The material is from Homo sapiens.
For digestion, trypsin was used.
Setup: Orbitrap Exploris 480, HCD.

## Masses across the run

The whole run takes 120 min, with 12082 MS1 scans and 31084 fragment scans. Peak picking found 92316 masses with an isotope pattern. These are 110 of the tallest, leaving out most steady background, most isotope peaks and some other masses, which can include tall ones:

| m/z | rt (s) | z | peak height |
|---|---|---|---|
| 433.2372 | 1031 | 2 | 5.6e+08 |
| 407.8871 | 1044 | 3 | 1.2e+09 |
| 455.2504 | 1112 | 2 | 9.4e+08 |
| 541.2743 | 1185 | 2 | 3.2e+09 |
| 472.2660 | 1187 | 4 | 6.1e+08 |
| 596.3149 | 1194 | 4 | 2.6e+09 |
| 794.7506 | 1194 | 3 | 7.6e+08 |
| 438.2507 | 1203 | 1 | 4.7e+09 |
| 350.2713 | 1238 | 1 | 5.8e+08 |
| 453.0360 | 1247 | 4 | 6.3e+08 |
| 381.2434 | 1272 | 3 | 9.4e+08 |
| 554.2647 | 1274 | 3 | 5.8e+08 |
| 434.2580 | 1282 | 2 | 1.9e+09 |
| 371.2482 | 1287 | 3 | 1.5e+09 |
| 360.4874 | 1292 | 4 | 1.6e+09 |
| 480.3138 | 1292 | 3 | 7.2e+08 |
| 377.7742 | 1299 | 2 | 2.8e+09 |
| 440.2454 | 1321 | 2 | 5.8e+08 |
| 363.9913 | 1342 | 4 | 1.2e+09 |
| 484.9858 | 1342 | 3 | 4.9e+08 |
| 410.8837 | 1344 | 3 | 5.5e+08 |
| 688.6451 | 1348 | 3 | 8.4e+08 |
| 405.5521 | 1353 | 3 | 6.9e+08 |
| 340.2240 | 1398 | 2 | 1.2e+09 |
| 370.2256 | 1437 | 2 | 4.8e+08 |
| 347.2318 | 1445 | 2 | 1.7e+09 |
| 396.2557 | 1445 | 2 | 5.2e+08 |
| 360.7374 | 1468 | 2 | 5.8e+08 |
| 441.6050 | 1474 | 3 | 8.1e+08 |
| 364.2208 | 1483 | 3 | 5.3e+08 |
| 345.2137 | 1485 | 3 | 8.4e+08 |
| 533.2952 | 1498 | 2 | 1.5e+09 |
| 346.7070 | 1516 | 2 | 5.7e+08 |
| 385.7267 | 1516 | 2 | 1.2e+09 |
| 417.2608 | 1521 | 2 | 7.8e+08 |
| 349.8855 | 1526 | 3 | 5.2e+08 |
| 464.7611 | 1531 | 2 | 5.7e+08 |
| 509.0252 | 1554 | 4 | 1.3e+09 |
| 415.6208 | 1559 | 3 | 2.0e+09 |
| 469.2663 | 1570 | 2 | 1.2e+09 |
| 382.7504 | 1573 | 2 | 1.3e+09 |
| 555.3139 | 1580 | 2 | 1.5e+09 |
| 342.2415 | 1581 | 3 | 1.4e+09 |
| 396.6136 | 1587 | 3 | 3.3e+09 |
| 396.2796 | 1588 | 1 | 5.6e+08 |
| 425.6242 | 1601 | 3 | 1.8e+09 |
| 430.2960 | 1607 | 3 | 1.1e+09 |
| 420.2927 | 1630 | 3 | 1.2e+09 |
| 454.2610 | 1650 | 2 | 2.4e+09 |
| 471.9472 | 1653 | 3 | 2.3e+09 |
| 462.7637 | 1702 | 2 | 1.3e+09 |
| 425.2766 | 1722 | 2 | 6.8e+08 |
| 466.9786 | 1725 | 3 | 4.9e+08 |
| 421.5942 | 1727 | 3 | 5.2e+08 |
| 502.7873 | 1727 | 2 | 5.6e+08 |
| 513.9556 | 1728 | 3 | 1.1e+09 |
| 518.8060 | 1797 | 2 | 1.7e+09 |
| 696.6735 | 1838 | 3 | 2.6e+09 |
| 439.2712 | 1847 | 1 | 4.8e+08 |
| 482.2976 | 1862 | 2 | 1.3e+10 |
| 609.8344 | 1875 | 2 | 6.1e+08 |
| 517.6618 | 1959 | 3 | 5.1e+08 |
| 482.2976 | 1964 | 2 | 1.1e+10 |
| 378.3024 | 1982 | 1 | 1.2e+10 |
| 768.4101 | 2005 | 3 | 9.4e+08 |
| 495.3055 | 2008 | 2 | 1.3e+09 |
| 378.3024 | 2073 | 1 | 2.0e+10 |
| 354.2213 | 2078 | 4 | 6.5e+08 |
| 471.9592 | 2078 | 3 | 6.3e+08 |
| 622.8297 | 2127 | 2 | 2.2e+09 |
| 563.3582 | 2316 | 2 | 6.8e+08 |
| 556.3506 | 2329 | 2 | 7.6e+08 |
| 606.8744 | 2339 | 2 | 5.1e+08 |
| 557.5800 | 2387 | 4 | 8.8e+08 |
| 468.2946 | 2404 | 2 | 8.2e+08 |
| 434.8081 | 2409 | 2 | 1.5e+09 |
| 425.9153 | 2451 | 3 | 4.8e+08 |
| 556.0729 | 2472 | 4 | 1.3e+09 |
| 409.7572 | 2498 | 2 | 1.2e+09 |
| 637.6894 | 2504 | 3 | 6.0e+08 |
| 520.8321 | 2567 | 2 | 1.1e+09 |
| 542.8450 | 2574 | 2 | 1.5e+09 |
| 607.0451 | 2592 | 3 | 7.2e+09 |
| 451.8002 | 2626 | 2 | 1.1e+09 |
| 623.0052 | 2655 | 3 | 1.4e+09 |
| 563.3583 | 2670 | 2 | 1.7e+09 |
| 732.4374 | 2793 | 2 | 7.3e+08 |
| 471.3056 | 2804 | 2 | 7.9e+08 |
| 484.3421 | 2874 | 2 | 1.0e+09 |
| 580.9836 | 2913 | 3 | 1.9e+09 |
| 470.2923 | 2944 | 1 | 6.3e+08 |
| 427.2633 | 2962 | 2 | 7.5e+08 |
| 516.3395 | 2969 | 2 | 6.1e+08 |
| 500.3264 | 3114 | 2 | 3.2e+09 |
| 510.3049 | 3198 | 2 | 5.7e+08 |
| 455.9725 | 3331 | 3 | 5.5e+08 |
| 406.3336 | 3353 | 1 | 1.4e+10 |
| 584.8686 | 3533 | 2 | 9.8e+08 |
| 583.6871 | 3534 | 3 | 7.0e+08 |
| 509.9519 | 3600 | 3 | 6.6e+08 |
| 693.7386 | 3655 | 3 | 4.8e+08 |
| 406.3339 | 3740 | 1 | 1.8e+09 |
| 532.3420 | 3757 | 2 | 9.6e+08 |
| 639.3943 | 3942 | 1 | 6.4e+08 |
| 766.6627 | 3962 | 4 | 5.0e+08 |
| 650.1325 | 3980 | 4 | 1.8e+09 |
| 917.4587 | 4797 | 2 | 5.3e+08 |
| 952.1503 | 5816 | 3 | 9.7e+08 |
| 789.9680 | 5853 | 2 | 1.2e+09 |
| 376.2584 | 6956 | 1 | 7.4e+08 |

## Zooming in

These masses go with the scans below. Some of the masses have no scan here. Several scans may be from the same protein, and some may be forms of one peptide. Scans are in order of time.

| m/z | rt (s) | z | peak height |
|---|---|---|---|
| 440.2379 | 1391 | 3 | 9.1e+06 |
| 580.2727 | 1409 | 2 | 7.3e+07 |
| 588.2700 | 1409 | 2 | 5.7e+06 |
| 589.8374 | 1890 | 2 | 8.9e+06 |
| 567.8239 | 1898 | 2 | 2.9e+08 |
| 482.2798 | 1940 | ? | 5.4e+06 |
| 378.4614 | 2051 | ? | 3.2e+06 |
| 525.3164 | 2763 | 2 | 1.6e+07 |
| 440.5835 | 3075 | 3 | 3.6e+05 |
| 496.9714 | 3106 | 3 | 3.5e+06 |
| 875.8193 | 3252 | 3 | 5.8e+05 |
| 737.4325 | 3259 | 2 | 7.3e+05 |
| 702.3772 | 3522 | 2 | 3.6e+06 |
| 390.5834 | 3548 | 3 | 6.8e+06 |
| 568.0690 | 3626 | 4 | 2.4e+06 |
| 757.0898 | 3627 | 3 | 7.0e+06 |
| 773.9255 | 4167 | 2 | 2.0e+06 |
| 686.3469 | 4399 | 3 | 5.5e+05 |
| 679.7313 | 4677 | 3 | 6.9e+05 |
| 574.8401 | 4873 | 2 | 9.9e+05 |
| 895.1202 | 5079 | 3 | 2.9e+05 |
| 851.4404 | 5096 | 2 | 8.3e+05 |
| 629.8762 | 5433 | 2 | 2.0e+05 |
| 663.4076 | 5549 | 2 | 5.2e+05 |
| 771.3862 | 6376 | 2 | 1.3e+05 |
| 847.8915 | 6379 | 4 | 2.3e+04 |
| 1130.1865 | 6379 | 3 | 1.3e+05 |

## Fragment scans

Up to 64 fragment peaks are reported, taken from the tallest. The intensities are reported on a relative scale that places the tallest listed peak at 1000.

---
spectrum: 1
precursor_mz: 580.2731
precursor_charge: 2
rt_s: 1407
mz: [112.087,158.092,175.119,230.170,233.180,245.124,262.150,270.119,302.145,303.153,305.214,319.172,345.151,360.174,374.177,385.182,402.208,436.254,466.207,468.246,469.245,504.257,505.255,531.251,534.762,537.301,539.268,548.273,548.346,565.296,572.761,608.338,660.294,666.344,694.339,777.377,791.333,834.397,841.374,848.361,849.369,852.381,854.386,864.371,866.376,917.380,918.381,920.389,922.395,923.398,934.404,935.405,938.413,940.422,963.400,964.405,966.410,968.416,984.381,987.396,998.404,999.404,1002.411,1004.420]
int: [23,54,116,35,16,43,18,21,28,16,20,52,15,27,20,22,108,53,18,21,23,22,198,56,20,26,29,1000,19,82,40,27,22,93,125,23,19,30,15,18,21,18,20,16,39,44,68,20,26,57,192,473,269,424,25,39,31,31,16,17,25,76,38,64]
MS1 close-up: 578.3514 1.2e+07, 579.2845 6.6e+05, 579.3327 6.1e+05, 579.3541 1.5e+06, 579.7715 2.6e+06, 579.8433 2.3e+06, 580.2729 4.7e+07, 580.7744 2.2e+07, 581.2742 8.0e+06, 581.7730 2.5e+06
Sequence: (tmtpro)-MEEM(ox)GSR
Conf.: 0.99
Alternatives: -
Protein: Apolipoprotein E (APOE, P02649)
Interpreted peaks:
| m/z | ion |
|---|---|
| 112.087 | Imm-R-NH3 |
| 158.092 | y1-NH3 |
| 175.119 | y1 |
| 245.124 | y2-NH3 |
| 262.150 | y2 |
| 302.145 | y3-NH3 |
| 305.214 | whole tag |
| 319.172 | y3 |
| 402.208 | y4-CH4SO |
| 436.254 | b1 |
| 466.207 | y4 |
| 531.251 | y5-CH4SO |
| 537.301 | a2 |
| 548.273 | p-CH4SO++ |
| 565.296 | b2 |
| 660.294 | y6-CH4SO |
| 666.344 | a3 |
| 694.339 | b3 |
| 777.377 | b4-CH4SO |
| 834.397 | b5-CH4SO |
| 841.374 | b4 |

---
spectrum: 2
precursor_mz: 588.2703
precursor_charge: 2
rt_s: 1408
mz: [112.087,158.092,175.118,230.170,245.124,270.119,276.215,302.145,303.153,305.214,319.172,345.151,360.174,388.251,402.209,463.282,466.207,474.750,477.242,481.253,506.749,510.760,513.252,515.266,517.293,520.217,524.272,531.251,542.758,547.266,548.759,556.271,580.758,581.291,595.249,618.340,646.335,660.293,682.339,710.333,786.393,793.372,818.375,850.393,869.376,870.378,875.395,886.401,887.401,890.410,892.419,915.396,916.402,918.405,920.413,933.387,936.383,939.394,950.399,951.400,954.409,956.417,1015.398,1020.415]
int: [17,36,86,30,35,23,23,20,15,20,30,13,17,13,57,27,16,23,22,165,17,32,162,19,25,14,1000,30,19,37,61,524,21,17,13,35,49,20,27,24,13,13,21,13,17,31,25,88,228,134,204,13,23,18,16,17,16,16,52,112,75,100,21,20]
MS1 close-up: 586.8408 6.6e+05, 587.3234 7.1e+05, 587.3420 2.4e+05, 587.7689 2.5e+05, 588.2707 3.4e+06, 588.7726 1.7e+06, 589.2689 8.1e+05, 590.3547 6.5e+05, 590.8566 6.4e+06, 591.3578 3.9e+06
Against scan 1, this peptide measures about 15.99 Da heavier. Shared peaks include scan 1's y1, y3 and y4. Moved by the same mass: that scan's b2 to 581.291, b3 to 710.333.
Sequence: (tmtpro)-M(ox)EEM(ox)GSR
Conf.: 0.90
Alternatives: -
Protein: Apolipoprotein E (APOE, P02649)
Interpreted peaks:
| m/z | ion |
|---|---|
| 112.087 | Imm-R-NH3 |
| 158.092 | y1-NH3 |
| 175.118 | y1 |
| 245.124 | y2-NH3 |
| 302.145 | y3-NH3 |
| 305.214 | whole tag |
| 319.172 | y3 |
| 402.209 | y4-CH4SO |
| 466.207 | y4 |
| 517.293 | b2-CH4SO |
| 531.251 | y5-CH4SO |
| 556.271 | p-CH4SO++ |
| 581.291 | b2 |
| 595.249 | y5 |
| 646.335 | b3-CH4SO |
| 660.293 | y6-CH4SO |
| 682.339 | a3 |
| 710.333 | b3 |
| 793.372 | b4-CH4SO |
| 850.393 | b5-CH4SO |

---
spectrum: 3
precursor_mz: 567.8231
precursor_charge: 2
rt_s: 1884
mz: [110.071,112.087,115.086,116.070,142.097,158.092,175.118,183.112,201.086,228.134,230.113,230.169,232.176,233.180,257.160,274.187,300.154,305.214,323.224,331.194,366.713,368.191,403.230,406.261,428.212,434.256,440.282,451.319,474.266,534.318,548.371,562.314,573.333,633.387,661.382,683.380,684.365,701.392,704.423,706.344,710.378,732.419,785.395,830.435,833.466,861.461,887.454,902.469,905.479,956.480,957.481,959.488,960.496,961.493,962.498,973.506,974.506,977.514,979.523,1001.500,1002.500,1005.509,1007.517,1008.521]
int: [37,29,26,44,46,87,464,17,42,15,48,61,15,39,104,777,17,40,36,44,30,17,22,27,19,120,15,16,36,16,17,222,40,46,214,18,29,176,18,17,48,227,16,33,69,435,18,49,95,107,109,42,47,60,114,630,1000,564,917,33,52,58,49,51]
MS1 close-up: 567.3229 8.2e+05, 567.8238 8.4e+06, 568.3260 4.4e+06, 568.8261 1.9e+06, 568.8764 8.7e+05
Sequence: (tmtpro)-EQVAEVR
Conf.: 0.99
Alternatives: -
Protein: Apolipoprotein E (APOE, P02649)
Interpreted peaks:
| m/z | ion |
|---|---|
| 112.087 | Imm-R-NH3 |
| 158.092 | y1-NH3 |
| 175.118 | y1 |
| 257.160 | y2-NH3 |
| 274.187 | y2 |
| 300.154 | internal VAE |
| 305.214 | whole tag |
| 403.230 | y3 |
| 406.261 | a1 |
| 428.212 | internal QVAE |
| 434.256 | b1 |
| 474.266 | y4 |
| 534.318 | a2 |
| 562.314 | b2 |
| 573.333 | y5 |
| 633.387 | a3 |
| 661.382 | b3 |
| 683.380 | y6-H2O |
| 684.365 | y6-NH3 |
| 701.392 | y6 |
| 704.423 | a4 |
| 732.419 | b4 |
| 833.466 | a5 |
| 861.461 | b5 |

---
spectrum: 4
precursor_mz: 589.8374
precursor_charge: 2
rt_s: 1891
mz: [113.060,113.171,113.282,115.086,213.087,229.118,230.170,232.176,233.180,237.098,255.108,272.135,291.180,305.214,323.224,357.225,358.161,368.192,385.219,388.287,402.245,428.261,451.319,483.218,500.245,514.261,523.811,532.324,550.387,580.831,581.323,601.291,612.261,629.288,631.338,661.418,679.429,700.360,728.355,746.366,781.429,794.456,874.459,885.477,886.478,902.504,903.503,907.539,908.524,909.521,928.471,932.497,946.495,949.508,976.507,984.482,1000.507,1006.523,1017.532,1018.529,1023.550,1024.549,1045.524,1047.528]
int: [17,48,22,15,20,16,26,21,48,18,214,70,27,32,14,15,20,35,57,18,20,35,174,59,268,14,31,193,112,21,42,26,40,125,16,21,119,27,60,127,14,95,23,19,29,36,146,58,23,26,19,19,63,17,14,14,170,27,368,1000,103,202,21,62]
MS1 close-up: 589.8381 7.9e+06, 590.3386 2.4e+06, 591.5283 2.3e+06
Sequence: DRLDEVK(tmtpro)
Conf.: 0.99
Alternatives: -
Protein: Apolipoprotein E (APOE, P02649)
Interpreted peaks:
| m/z | ion |
|---|---|
| 255.108 | b2-NH3 |
| 272.135 | b2 |
| 305.214 | whole tag |
| 357.225 | a3 |
| 358.161 | internal LDE |
| 368.192 | b3-NH3 |
| 385.219 | b3 |
| 451.319 | y1 |
| 483.218 | b4-NH3 |
| 500.245 | b4 |
| 514.261 | internal RLDE |
| 523.811 | y6-NH3++ |
| 532.324 | y6++ |
| 550.387 | y2 |
| 580.831 | p-H2O++ |
| 581.323 | p-NH3++ |
| 601.291 | a5 |
| 612.261 | b5-NH3 |
| 629.288 | b5 |
| 661.418 | y3-H2O |
| 679.429 | y3 |
| 700.360 | a6 |
| 728.355 | b6 |
| 794.456 | y4 |
| 907.539 | y5 |

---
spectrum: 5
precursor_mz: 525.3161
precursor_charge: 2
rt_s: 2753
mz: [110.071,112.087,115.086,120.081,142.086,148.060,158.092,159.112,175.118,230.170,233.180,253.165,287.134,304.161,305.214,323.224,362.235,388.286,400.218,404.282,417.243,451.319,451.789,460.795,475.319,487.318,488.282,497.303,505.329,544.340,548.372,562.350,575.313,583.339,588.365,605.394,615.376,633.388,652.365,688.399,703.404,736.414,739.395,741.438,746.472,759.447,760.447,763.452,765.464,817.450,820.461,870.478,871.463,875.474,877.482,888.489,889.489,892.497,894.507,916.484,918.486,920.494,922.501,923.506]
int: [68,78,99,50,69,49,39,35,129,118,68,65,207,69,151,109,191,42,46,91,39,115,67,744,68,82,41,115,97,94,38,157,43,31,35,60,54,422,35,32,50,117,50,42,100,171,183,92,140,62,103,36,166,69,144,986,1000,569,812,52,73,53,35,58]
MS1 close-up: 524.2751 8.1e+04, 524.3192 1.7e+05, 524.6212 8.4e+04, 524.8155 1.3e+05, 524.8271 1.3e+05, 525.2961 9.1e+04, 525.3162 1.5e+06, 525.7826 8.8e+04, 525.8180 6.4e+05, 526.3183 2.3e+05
Sequence: (tmtpro)-GLSAIRE
Conf.: 0.99
Alternatives: -
Protein: Apolipoprotein E (APOE, P02649)
Interpreted peaks:
| m/z | ion |
|---|---|
| 112.087 | Imm-R-NH3 |
| 148.060 | y1 |
| 287.134 | y2-NH3 |
| 304.161 | y2 |
| 305.214 | whole tag |
| 362.235 | b1 |
| 400.218 | y3-NH3 |
| 417.243 | y3 |
| 451.789 | b6++ |
| 475.319 | b2 |
| 488.282 | y4 |
| 544.340 | b3-H2O |
| 562.350 | b3 |
| 575.313 | y5 |
| 605.394 | a4 |
| 615.376 | b4-H2O |
| 633.388 | b4 |
| 688.399 | y6 |
| 746.472 | b5 |

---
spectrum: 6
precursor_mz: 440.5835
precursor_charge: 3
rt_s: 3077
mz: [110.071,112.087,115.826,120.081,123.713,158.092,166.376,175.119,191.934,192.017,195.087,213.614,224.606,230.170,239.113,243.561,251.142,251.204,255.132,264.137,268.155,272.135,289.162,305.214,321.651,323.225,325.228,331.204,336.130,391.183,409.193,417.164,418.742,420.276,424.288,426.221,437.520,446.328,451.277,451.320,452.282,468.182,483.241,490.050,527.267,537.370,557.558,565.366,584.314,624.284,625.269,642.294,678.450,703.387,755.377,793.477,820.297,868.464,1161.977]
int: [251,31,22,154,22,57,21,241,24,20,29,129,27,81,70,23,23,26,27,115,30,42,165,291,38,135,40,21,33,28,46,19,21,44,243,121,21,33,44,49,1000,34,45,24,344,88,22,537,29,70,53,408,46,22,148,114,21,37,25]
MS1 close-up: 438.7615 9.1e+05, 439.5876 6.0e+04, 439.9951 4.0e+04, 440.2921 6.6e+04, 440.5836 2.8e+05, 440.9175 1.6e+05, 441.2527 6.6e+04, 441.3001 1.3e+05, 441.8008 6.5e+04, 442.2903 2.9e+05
Sequence: (tmtpro)-FLIDTHNR
Conf.: 0.99
Alternatives: -
Protein: CD109 antigen (CD109, Q6YHK3)
Interpreted peaks:
| m/z | ion |
|---|---|
| 110.071 | Imm-H |
| 112.087 | Imm-R-NH3 |
| 120.081 | Imm-F |
| 158.092 | y1-NH3 |
| 175.119 | y1 |
| 213.614 | y3++ |
| 239.113 | internal TH |
| 255.132 | y4-H2O++ |
| 264.137 | y4++ |
| 272.135 | y2-NH3 |
| 289.162 | y2 |
| 305.214 | whole tag |
| 321.651 | y5++ |
| 409.193 | y3-NH3 |
| 424.288 | a1 |
| 426.221 | y3 |
| 452.282 | b1 |
| 468.182 | internal DTHN |
| 527.267 | y4 |
| 537.370 | a2 |
| 565.366 | b2 |
| 624.284 | y5-H2O |
| 625.269 | y5-NH3 |
| 642.294 | y5 |
| 678.450 | b3 |
| 755.377 | y6 |
| 793.477 | b4 |
| 868.464 | y7 |

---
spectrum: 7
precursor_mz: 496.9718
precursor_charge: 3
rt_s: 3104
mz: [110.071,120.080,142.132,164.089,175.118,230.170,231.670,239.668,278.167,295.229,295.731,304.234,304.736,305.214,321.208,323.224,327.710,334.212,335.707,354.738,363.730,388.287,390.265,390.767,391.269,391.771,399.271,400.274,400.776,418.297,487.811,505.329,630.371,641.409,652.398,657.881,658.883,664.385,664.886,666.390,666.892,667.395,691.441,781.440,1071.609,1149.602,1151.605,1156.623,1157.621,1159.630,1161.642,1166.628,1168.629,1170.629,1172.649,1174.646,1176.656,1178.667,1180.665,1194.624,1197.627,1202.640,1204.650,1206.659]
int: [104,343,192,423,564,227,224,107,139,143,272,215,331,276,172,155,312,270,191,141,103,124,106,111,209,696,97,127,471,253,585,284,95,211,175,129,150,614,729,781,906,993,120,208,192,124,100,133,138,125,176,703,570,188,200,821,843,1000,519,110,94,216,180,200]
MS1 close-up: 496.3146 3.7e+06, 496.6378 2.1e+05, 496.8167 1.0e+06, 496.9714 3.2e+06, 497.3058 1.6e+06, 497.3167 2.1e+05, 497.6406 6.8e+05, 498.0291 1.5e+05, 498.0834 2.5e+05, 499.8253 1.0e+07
Sequence: (tmtpro)-LSFETK(tmtpro)R
Conf.: 0.90
Alternatives: -
Protein: CD109 antigen (CD109, Q6YHK3)
Interpreted peaks:
| m/z | ion |
|---|---|
| 120.080 | Imm-F |
| 175.118 | y1 |
| 305.214 | whole tag |
| 354.738 | y3++ |
| 418.297 | b1 |
| 505.329 | b2 |
| 652.398 | b3 |
| 691.441 | y3-NH3 |
| 781.440 | b4 |
| 1071.609 | y6 |

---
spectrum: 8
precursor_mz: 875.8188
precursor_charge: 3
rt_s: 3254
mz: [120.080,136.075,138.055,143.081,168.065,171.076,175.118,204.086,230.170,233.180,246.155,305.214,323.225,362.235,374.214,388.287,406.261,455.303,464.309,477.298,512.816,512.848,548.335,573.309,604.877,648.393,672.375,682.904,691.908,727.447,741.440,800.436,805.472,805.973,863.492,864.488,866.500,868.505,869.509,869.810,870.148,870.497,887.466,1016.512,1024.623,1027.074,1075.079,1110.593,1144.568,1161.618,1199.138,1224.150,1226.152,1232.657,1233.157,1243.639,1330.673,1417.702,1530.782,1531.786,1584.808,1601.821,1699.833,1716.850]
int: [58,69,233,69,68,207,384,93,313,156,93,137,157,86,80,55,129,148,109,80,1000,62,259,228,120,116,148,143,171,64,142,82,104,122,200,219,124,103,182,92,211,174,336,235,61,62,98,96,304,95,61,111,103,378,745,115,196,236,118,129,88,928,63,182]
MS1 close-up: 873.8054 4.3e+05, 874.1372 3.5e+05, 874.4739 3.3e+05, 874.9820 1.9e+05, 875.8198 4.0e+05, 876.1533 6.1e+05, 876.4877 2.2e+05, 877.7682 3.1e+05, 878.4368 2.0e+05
Sequence: (tmtpro)-TAK(tmtpro)DALSSVQESQVAQQAR
Conf.: 0.99
Alternatives: -
Protein: Apolipoprotein C-III (APOC3, P02656)
Interpreted peaks:
| m/z | ion |
|---|---|
| 175.118 | y1 |
| 246.155 | y2 |
| 305.214 | whole tag |
| 374.214 | y3 |
| 406.261 | b1 |
| 455.303 | b3++ |
| 477.298 | b2 |
| 512.816 | b4++ |
| 548.335 | b5++ |
| 573.309 | y5 |
| 604.877 | b6++ |
| 648.393 | b7++ |
| 672.375 | y6 |
| 682.904 | b8-H2O++ |
| 691.908 | b8++ |
| 741.440 | b9++ |
| 800.436 | y7 |
| 805.472 | b10++ |
| 805.973 | b10++ M+1 |
| 869.810 | p-H2O+++ |
| 870.148 | p-NH3+++ |
| 887.466 | y8 |
| 1016.512 | y9 |
| 1024.623 | b4 |
| 1027.074 | b14++ |
| 1075.079 | y17++ |
| 1110.593 | y18++ |
| 1144.568 | y10 |
| 1243.639 | y11 |
| 1330.673 | y12 |
| 1417.702 | y13 |
| 1530.782 | y14 |
| 1531.786 | y14 M+1 |
| 1601.821 | y15 |
| 1699.833 | y16-NH3 |
| 1716.850 | y16 |

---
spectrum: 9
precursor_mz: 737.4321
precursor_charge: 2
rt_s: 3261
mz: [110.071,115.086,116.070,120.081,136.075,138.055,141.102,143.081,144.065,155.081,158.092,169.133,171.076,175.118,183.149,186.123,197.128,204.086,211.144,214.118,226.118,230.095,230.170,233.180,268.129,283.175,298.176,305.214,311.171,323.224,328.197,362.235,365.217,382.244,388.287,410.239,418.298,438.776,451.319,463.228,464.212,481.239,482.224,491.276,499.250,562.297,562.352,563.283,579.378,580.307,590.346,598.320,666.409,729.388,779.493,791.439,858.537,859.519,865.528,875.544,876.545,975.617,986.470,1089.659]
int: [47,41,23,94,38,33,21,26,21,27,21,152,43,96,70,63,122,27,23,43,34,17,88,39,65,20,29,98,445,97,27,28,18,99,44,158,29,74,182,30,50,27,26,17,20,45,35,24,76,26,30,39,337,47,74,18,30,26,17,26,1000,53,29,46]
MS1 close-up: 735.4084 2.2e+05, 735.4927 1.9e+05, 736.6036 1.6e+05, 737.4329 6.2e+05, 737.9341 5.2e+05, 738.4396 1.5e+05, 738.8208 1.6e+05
Sequence: STPVNVPISQK(tmtpro)
Conf.: 0.99
Alternatives: -
Protein: Programmed cell death 6-interacting protein (PDCD6IP, Q8WUM4)
Interpreted peaks:
| m/z | ion |
|---|---|
| 169.133 | internal PV-CO |
| 171.076 | b2-H2O |
| 183.149 | internal PI-CO |
| 186.123 | internal VN-CO |
| 197.128 | internal PV |
| 211.144 | internal PI |
| 214.118 | internal VN |
| 268.129 | b3-H2O |
| 298.176 | internal TPV |
| 305.214 | whole tag |
| 311.171 | internal PVN |
| 410.239 | internal PVNV |
| 438.776 | y5++ |
| 451.319 | y1 |
| 481.239 | b5-H2O |
| 482.224 | b5-NH3 |
| 499.250 | b5 |
| 562.352 | y2-NH3 |
| 579.378 | y2 |
| 580.307 | b6-H2O |
| 598.320 | b6 |
| 666.409 | y3 |
| 779.493 | y4 |
| 858.537 | y5-H2O |
| 859.519 | y5-NH3 |
| 876.545 | y5 |
| 975.617 | y6 |
| 1089.659 | y7 |

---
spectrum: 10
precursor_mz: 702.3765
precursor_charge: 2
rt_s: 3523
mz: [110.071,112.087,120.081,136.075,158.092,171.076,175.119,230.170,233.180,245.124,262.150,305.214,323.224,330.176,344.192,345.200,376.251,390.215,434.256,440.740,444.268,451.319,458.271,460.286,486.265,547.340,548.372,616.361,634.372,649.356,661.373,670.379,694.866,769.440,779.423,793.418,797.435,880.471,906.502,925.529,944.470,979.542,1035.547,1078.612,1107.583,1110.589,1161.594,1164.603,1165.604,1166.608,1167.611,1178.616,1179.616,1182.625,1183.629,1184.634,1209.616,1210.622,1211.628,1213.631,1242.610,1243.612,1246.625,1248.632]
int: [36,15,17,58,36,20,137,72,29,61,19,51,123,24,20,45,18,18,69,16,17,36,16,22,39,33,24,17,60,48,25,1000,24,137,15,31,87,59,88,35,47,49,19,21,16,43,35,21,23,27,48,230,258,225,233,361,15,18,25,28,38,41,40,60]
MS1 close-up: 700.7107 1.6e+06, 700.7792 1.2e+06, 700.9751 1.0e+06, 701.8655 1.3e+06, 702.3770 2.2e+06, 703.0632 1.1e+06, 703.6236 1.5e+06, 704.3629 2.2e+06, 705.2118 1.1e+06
Sequence: (tmtpro)-ELSYM(ox)VVSR
Conf.: 0.99
Alternatives: -
Protein: CD109 antigen (CD109, Q6YHK3)
Interpreted peaks:
| m/z | ion |
|---|---|
| 112.087 | Imm-R-NH3 |
| 136.075 | Imm-Y |
| 158.092 | y1-NH3 |
| 175.119 | y1 |
| 245.124 | y2-NH3 |
| 262.150 | y2 |
| 305.214 | whole tag |
| 344.192 | y3-NH3 |
| 434.256 | b1 |
| 460.286 | y4 |
| 547.340 | b2 |
| 616.361 | b3-H2O |
| 634.372 | b3 |
| 670.379 | p-CH4SO++ |
| 769.440 | a4 |
| 779.423 | b4-H2O |
| 793.418 | y7-CH4SO |
| 797.435 | b4 |
| 880.471 | b5-CH4SO |
| 906.502 | y8-CH4SO |
| 944.470 | b5 |
| 979.542 | b6-CH4SO |
| 1078.612 | b7-CH4SO |
| 1211.628 | b8-H2O |

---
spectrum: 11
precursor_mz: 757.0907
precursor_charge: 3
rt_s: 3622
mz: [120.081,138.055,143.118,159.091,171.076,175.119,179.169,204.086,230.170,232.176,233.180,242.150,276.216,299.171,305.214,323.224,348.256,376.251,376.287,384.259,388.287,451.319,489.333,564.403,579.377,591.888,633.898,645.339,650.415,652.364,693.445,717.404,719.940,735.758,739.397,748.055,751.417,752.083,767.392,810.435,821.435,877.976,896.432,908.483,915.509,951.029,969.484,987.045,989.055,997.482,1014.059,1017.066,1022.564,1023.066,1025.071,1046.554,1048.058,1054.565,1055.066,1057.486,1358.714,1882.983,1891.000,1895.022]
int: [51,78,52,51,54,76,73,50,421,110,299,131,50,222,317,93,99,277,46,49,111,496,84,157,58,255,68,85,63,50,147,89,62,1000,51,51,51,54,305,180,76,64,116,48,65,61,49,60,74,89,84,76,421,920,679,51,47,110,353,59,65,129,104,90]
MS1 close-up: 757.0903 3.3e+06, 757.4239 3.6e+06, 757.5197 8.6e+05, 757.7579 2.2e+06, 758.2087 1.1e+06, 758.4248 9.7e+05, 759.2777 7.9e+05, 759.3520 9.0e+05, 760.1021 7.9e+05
Sequence: (tmtpro)-ALM(diox)DETM(ox)K(tmtpro)ELK(tmtpro)
Conf.: 0.90
Alternatives: -
Protein: Apolipoprotein E (APOE, P02649)
Interpreted peaks:
| m/z | ion |
|---|---|
| 305.214 | whole tag |
| 348.256 | a1 |
| 376.251 | b1 |
| 451.319 | y1 |
| 489.333 | b2 |
| 564.403 | y2 |
| 652.364 | b3 |
| 693.445 | y3 |
| 735.758 | p-CH4SO+++ |
| 739.397 | a4 |
| 751.417 | p-NH3+++ |
| 767.392 | b4 |
| 896.432 | b5 |
| 969.484 | a6 |
| 997.482 | b6 |

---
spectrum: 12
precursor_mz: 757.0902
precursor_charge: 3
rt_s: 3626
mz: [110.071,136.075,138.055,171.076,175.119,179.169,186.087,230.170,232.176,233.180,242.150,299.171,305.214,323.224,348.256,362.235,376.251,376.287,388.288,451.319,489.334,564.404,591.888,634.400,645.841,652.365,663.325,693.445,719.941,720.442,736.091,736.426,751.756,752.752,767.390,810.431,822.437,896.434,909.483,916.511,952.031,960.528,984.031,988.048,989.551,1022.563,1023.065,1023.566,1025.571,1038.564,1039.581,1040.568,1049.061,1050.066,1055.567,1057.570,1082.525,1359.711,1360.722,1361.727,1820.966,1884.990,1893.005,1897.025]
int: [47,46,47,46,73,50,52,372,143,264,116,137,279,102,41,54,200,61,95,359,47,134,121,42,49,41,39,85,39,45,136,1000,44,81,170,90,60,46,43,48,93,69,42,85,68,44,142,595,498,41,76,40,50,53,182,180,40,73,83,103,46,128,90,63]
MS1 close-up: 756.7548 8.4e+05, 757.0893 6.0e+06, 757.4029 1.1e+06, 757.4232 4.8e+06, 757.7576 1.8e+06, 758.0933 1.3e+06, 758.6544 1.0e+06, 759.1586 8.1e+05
Sequence: (tmtpro)-ALM(diox)DETM(ox)K(tmtpro)ELK(tmtpro)
Conf.: 0.40
Alternatives: something else, 0.60
Protein: Apolipoprotein E (APOE, P02649), if the peptide is right
Interpreted peaks:
| m/z | ion |
|---|---|
| 305.214 | whole tag |
| 348.256 | a1 |
| 376.251 | b1 |
| 451.319 | y1 |
| 489.334 | b2 |
| 564.404 | y2 |
| 652.365 | b3 |
| 693.445 | y3 |
| 767.390 | b4 |
| 896.434 | b5 |

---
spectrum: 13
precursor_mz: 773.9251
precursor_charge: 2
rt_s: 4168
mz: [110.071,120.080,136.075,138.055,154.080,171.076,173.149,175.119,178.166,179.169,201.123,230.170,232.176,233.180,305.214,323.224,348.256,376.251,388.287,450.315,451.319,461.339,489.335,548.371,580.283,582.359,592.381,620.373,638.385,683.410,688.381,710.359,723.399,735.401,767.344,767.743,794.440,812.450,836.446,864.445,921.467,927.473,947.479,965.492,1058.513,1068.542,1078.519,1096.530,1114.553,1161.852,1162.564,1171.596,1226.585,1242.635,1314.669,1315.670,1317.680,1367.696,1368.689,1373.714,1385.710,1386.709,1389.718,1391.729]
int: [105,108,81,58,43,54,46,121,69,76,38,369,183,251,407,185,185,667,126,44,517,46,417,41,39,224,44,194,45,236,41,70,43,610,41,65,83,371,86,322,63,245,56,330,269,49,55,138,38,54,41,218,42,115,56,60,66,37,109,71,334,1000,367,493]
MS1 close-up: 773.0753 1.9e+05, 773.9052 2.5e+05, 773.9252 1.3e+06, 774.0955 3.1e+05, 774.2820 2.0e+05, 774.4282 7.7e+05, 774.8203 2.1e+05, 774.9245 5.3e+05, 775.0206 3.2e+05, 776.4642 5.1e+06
Relative to scan 11, the neutral mass is about 722.41 Da lighter. Recurring here: that scan's b1, b2 and y1.
Sequence: (tmtpro)-ALMDETMK(tmtpro)
Conf.: 0.99
Alternatives: -
Protein: Apolipoprotein E (APOE, P02649)
Interpreted peaks:
| m/z | ion |
|---|---|
| 305.214 | whole tag |
| 348.256 | a1 |
| 376.251 | b1 |
| 451.319 | y1 |
| 461.339 | a2 |
| 489.335 | b2 |
| 582.359 | y2 |
| 592.381 | a3 |
| 620.373 | b3 |
| 683.410 | y3 |
| 735.401 | b4 |
| 794.440 | y4-H2O |
| 812.450 | y4 |
| 836.446 | a5 |
| 864.445 | b5 |
| 927.473 | y5 |
| 947.479 | b6-H2O |
| 965.492 | b6 |
| 1058.513 | y6 |
| 1068.542 | a7 |
| 1078.519 | b7-H2O |
| 1096.530 | b7 |
| 1171.596 | y7 |

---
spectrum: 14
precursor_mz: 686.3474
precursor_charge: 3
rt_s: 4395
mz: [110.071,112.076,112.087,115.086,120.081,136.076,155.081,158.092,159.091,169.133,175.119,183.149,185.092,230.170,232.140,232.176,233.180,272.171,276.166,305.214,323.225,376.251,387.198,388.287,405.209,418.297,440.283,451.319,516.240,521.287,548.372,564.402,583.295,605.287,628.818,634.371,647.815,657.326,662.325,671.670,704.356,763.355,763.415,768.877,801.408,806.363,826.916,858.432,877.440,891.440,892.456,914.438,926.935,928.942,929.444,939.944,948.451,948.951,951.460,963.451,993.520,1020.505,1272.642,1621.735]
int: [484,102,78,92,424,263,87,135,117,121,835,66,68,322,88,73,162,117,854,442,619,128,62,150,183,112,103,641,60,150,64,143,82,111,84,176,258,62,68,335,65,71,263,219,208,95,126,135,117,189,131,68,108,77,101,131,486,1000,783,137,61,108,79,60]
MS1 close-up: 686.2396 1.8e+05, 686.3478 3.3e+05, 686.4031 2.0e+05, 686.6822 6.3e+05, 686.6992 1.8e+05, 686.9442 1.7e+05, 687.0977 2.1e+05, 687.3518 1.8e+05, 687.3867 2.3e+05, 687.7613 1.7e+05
Sequence: no confident match

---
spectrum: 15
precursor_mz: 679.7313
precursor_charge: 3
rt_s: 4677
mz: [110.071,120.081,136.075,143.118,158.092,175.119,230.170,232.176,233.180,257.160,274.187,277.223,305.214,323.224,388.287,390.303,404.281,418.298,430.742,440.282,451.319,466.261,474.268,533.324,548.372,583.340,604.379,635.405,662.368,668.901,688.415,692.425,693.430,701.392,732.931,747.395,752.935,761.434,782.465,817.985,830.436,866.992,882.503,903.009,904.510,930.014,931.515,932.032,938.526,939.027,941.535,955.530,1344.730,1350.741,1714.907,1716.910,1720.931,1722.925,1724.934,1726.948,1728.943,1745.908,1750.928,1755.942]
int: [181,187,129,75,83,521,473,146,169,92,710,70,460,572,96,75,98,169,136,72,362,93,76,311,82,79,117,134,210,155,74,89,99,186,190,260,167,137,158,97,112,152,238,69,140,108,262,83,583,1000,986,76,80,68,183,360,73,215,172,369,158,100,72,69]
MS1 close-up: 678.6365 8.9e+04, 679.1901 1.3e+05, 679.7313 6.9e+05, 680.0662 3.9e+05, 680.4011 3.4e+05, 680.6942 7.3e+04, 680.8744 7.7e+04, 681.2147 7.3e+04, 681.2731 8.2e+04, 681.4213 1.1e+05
Compared with scan 3, this peptide measures about 902.54 Da heavier. The peaks in common include scan 3's y1, y2, y4 and y6.
Sequence: (tmtpro)-LDEVK(tmtpro)E(me)QVAEVR
Conf.: 0.75
Alternatives: something else, 0.25
Protein: Apolipoprotein E (APOE, P02649), if the peptide is right
Interpreted peaks:
| m/z | ion |
|---|---|
| 158.092 | y1-NH3 |
| 175.119 | y1 |
| 257.160 | y2-NH3 |
| 274.187 | y2 |
| 305.214 | whole tag |
| 390.303 | a1 |
| 418.298 | b1 |
| 474.268 | y4 |
| 533.324 | b2 |
| 662.368 | b3 |
| 668.901 | b6++ |
| 688.415 | y9++ |
| 701.392 | y6 |
| 732.931 | b7++ |
| 752.935 | y10++ |
| 761.434 | b4 |
| 782.465 | b8++ |
| 817.985 | b9++ |
| 882.503 | b10++ |
| 932.032 | b11++ |

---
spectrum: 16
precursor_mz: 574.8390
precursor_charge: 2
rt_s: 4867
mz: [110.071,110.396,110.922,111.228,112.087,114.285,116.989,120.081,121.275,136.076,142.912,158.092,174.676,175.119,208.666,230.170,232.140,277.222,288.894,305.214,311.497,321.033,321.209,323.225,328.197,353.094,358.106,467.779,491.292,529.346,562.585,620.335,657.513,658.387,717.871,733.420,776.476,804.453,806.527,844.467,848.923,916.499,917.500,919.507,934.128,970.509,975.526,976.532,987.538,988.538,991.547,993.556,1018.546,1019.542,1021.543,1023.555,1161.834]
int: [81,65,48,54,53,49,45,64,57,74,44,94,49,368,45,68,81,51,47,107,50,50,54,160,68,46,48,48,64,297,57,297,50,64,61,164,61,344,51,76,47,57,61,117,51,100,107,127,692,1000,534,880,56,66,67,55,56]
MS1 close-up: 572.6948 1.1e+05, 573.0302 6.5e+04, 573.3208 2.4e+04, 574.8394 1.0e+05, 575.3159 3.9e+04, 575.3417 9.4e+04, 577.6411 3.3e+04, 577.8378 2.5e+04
Sequence: (tmtpro)-WELALGR
Conf.: 0.98
Alternatives: -
Protein: Apolipoprotein E (APOE, P02649)
Interpreted peaks:
| m/z | ion |
|---|---|
| 112.087 | Imm-R-NH3 |
| 158.092 | y1-NH3 |
| 175.119 | y1 |
| 232.140 | y2 |
| 305.214 | whole tag |
| 328.197 | y3-NH3 |
| 491.292 | b1 |
| 529.346 | y5 |
| 620.335 | b2 |
| 658.387 | y6 |
| 733.420 | b3 |
| 804.453 | b4 |

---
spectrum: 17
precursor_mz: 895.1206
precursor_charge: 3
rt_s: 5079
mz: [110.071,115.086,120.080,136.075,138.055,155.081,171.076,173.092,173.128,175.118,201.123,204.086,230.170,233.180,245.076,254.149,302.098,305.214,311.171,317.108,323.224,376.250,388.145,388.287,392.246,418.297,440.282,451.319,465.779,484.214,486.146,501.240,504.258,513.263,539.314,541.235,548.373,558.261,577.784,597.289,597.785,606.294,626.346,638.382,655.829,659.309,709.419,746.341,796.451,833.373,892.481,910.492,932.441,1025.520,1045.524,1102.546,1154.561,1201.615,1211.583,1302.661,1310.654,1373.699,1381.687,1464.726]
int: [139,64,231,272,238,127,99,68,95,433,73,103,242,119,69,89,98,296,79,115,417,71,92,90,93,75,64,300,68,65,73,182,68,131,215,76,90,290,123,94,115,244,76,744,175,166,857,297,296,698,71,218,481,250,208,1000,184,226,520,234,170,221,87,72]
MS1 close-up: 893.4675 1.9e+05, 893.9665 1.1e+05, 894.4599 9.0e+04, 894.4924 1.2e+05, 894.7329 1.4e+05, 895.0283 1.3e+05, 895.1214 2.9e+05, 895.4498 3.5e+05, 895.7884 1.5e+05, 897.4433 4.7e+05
Sequence: (tmtpro)-SFVASNDEGVATVGLVSSTGPGGDR
Conf.: 0.99
Alternatives: -
Protein: Plexin-B2 (PLXNB2, O15031)
Interpreted peaks:
| m/z | ion |
|---|---|
| 120.080 | Imm-F |
| 155.081 | internal GP |
| 173.092 | internal AT |
| 173.128 | internal TV-CO |
| 175.118 | y1 |
| 201.123 | internal TV |
| 245.076 | internal DE |
| 302.098 | internal DEG |
| 305.214 | whole tag |
| 317.108 | internal SND |
| 388.145 | internal ASND |
| 392.246 | b1 |
| 484.214 | y5-NH3 |
| 501.240 | y5 |
| 539.314 | b2 |
| 541.235 | y6-NH3 |
| 558.261 | y6 |
| 638.382 | b3 |
| 659.309 | y7 |
| 709.419 | b4 |
| 746.341 | y8 |
| 796.451 | b5 |
| 833.373 | y9 |
| 892.481 | b6-H2O |
| 910.492 | b6 |
| 932.441 | y10 |
| 1025.520 | b7 |
| 1045.524 | y11 |
| 1102.546 | y12 |
| 1154.561 | b8 |
| 1201.615 | y13 |
| 1211.583 | b9 |
| 1302.661 | y14 |
| 1310.654 | b10 |
| 1373.699 | y15 |
| 1381.687 | b11 |
| 1464.726 | b12-H2O |

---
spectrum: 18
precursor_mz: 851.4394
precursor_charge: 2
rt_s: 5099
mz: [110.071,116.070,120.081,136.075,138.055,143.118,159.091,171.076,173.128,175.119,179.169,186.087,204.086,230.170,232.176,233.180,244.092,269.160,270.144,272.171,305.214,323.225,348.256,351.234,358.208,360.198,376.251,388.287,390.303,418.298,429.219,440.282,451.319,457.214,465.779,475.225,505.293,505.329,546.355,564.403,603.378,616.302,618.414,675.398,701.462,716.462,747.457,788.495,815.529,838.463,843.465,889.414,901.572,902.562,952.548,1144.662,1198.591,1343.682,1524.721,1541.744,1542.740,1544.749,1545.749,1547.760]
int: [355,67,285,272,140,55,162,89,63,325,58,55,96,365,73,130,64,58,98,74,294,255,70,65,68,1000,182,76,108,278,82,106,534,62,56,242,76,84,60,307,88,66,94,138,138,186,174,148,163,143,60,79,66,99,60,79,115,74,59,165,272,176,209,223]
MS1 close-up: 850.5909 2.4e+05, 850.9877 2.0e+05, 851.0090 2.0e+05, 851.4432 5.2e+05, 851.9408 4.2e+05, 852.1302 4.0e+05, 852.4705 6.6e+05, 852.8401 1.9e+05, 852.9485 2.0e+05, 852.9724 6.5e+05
Sequence: (tmtpro)-AEGLYLFEN(deam)GQR
Conf.: 0.99
Alternatives: -
Protein: C-type lectin domain family 11 member A (CLEC11A, Q9Y240)
Interpreted peaks:
| m/z | ion |
|---|---|
| 120.081 | Imm-F |
| 136.075 | Imm-Y |
| 175.119 | y1 |
| 305.214 | whole tag |
| 348.256 | a1 |
| 360.198 | y3 |
| 376.251 | b1 |
| 457.214 | y4-H2O |
| 475.225 | y4 |
| 505.293 | b2 |
| 675.398 | b4 |
| 838.463 | b5 |

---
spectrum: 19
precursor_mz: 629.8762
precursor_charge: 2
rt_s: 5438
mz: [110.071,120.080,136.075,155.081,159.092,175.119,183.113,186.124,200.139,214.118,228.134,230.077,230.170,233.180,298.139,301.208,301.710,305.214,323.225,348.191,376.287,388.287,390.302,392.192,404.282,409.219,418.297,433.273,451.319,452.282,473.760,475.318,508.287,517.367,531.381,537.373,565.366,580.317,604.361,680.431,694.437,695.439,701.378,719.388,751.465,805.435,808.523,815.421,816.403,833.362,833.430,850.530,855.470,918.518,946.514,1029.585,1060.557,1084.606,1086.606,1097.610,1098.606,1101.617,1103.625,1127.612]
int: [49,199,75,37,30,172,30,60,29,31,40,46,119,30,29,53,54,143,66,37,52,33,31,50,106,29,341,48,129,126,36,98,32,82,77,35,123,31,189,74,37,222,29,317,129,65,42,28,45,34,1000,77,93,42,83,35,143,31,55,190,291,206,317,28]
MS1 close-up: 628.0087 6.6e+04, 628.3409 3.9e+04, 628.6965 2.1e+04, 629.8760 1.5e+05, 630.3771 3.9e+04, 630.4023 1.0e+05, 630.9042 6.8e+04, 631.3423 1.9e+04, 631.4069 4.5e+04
Sequence: (tmtpro)-VLYAVFSR
Conf.: 0.98
Alternatives: -
Protein: Plexin-B2 (PLXNB2, O15031)
Interpreted peaks:
| m/z | ion |
|---|---|
| 120.080 | Imm-F |
| 136.075 | Imm-Y |
| 175.119 | y1 |
| 305.214 | whole tag |
| 376.287 | a1 |
| 392.192 | y3-NH3 |
| 404.282 | b1 |
| 409.219 | y3 |
| 508.287 | y4 |
| 517.367 | b2 |
| 680.431 | b3 |
| 751.465 | b4 |
| 850.530 | b5 |
| 855.470 | y7 |

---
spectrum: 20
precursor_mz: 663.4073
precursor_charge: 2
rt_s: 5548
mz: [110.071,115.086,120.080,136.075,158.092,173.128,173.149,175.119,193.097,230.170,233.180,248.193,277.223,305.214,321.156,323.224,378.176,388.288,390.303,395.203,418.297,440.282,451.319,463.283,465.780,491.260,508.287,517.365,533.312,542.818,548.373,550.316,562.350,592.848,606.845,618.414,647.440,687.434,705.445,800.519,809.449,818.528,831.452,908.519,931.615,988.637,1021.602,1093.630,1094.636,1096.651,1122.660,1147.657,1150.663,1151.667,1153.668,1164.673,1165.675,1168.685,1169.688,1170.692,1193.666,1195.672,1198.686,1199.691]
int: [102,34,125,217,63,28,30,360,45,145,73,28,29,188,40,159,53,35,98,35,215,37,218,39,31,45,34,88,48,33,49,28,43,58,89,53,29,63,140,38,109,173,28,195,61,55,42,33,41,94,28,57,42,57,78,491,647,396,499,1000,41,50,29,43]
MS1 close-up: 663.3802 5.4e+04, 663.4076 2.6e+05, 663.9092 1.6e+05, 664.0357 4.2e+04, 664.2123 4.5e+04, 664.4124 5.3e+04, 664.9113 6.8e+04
Sequence: (tmtpro)-IVTSLLGYR
Conf.: 0.99
Alternatives: -
Protein: CD109 antigen (CD109, Q6YHK3)
Interpreted peaks:
| m/z | ion |
|---|---|
| 136.075 | Imm-Y |
| 158.092 | y1-NH3 |
| 175.119 | y1 |
| 305.214 | whole tag |
| 321.156 | y2-NH3 |
| 378.176 | y3-NH3 |
| 390.303 | a1 |
| 395.203 | y3 |
| 418.297 | b1 |
| 491.260 | y4-NH3 |
| 508.287 | y4 |
| 517.365 | b2 |
| 618.414 | b3 |
| 687.434 | b4-H2O |
| 705.445 | b4 |
| 800.519 | b5-H2O |
| 809.449 | y7 |
| 818.528 | b5 |
| 908.519 | y8 |
| 931.615 | b6 |
| 988.637 | b7 |

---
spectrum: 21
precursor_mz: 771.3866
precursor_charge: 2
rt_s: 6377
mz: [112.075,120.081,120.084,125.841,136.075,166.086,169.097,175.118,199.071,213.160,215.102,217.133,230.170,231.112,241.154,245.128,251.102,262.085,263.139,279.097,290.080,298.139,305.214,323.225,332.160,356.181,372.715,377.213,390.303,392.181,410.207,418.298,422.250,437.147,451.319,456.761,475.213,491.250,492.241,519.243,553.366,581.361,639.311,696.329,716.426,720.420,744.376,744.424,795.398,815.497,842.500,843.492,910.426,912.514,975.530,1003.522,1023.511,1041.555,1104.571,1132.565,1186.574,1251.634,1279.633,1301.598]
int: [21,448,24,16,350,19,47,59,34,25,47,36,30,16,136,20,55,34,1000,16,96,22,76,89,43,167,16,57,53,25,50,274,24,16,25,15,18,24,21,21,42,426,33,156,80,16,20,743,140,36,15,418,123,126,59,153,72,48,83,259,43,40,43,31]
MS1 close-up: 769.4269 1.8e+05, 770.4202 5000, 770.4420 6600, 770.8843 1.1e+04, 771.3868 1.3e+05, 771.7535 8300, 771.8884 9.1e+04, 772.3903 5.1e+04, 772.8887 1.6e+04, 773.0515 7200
Sequence: (tmtpro)-LYYVC(cam)EFPF
Conf.: 0.99
Alternatives: -
Protein: C-type lectin domain family 11 member A (CLEC11A, Q9Y240)
Interpreted peaks:
| m/z | ion |
|---|---|
| 120.081 | Imm-F |
| 136.075 | Imm-Y |
| 166.086 | y1 |
| 245.128 | y2-H2O |
| 262.085 | internal C(cam)E-CO |
| 263.139 | y2 |
| 290.080 | internal C(cam)E |
| 305.214 | whole tag |
| 390.303 | a1 |
| 410.207 | y3 |
| 418.298 | b1 |
| 437.147 | internal C(cam)EF |
| 553.366 | a2 |
| 581.361 | b2 |
| 716.426 | a3 |
| 744.424 | b3 |
| 815.497 | a4 |
| 843.492 | b4 |
| 975.530 | a5 |
| 1003.522 | b5 |
| 1104.571 | a6 |
| 1132.565 | b6 |
| 1251.634 | a7 |
| 1279.633 | b7 |

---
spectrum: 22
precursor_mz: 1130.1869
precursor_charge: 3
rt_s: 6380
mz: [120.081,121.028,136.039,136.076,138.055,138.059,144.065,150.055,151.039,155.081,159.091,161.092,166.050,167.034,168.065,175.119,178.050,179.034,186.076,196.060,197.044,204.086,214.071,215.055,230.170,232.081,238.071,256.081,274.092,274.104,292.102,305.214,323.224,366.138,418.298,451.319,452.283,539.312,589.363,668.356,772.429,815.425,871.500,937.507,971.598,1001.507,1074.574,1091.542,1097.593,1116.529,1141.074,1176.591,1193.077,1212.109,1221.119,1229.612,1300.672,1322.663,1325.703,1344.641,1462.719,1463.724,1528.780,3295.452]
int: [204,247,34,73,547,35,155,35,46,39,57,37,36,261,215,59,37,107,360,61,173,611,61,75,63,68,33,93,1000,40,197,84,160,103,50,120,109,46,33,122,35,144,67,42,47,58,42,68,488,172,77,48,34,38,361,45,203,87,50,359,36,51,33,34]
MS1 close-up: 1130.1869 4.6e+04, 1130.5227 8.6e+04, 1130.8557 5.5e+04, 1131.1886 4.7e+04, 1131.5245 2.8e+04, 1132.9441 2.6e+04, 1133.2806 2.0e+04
Sequence: (tmtpro)-FSEFWDLDPEVRPTSAVAA + O-linked sugar of composition HexNAc1Hex1NeuAc2 (+947.323 Da) (site open)
Conf.: 0.90
Alternatives: -
Protein: Apolipoprotein C-III (APOC3, P02656)
Interpreted peaks:
| m/z | ion |
|---|---|
| 120.081 | Imm-F |
| 138.055 | oxonium HexNAc fragment |
| 144.065 | oxonium HexNAc fragment |
| 159.091 | Imm-W |
| 161.092 | y2 |
| 168.065 | oxonium HexNAc-2H2O |
| 186.076 | oxonium HexNAc-H2O |
| 204.086 | oxonium HexNAc |
| 274.092 | oxonium NeuAc-H2O |
| 292.102 | oxonium NeuAc |
| 305.214 | whole tag |
| 366.138 | oxonium HexHexNAc |
| 452.283 | b1 |
| 539.312 | b2 |
| 668.356 | b3 |
| 772.429 | y8 |
| 815.425 | b4 |
| 871.500 | y9 |
| 1001.507 | b5 |
| 1091.542 | b16++ |
| 1097.593 | y11 |
| 1116.529 | b6 |
| 1141.074 | b17++ |
| 1176.591 | b18++ |
| 1221.119 | Y0++ |
| 1229.612 | b7 |
| 1322.663 | Y1++ |
| 1325.703 | y13 |
| 1344.641 | b8 |

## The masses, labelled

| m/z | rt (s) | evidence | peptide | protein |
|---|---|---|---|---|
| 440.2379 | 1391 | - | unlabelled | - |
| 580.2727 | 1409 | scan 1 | (tmtpro)-MEEM(ox)GSR | APOE |
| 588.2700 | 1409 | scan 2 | (tmtpro)-M(ox)EEM(ox)GSR | APOE |
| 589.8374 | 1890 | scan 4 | DRLDEVK(tmtpro) | APOE |
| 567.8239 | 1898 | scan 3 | (tmtpro)-EQVAEVR | APOE |
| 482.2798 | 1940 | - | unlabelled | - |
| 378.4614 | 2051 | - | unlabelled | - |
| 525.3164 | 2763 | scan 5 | (tmtpro)-GLSAIRE | APOE |
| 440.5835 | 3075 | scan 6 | (tmtpro)-FLIDTHNR | CD109 |
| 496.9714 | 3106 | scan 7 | (tmtpro)-LSFETK(tmtpro)R | CD109 |
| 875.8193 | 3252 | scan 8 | (tmtpro)-TAK(tmtpro)DALSSVQESQVAQQAR | APOC3 |
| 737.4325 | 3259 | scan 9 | STPVNVPISQK(tmtpro) | PDCD6IP |
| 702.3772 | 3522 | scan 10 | (tmtpro)-ELSYM(ox)VVSR | CD109 |
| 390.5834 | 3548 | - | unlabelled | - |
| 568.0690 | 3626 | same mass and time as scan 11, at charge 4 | (tmtpro)-ALM(diox)DETM(ox)K(tmtpro)ELK(tmtpro) | APOE |
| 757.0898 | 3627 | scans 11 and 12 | (tmtpro)-ALM(diox)DETM(ox)K(tmtpro)ELK(tmtpro) | APOE |
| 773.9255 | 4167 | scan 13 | (tmtpro)-ALMDETMK(tmtpro) | APOE |
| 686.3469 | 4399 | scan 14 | unlabelled | - |
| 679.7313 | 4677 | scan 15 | (tmtpro)-LDEVK(tmtpro)E(me)QVAEVR (uncertain) | APOE, if the peptide is right |
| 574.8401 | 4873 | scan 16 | (tmtpro)-WELALGR | APOE |
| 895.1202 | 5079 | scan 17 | (tmtpro)-SFVASNDEGVATVGLVSSTGPGGDR | PLXNB2 |
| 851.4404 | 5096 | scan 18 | (tmtpro)-AEGLYLFEN(deam)GQR | CLEC11A |
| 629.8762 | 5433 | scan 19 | (tmtpro)-VLYAVFSR | PLXNB2 |
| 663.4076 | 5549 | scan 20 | (tmtpro)-IVTSLLGYR | CD109 |
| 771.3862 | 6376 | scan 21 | (tmtpro)-LYYVC(cam)EFPF | CLEC11A |
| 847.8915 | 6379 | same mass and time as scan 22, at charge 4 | (tmtpro)-FSEFWDLDPEVRPTSAVAA + O-linked sugar of composition HexNAc1Hex1NeuAc2 (+947.323 Da) (site open) | APOC3 |
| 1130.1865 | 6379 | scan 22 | (tmtpro)-FSEFWDLDPEVRPTSAVAA and O-linked sugar of composition HexNAc1Hex1NeuAc2 (+947.323 Da), position not fixed by the fragments | APOC3 |

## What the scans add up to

- Scans 1, 2, 3, 4, 5, 11, 13 and 16: 7 peptides of Apolipoprotein E (APOE, P02649). These scans cover residues 44-50, 80-90, 191-197, 236-242 and 245-258 of its 317 residues. Scans 12 and 15 may belong here too.
- Scans 6, 7, 10 and 20: 4 peptides of CD109 antigen (CD109, Q6YHK3). These scans cover residues 122-128, 495-503, 1052-1060 and 1220-1227 of its 1445 residues.
- Scans 8 and 22: 2 peptides of Apolipoprotein C-III (APOC3, P02656). These scans cover residues 42-60 and 81-99 of its 99 residues.
- Scans 17 and 19: 2 peptides of Plexin-B2 (PLXNB2, O15031). These scans cover residues 142-166 and 292-299 of its 1838 residues.
- Scans 18 and 21: 2 peptides of C-type lectin domain family 11 member A (CLEC11A, Q9Y240). These scans cover residues 247-258 and 315-323 of its 323 residues.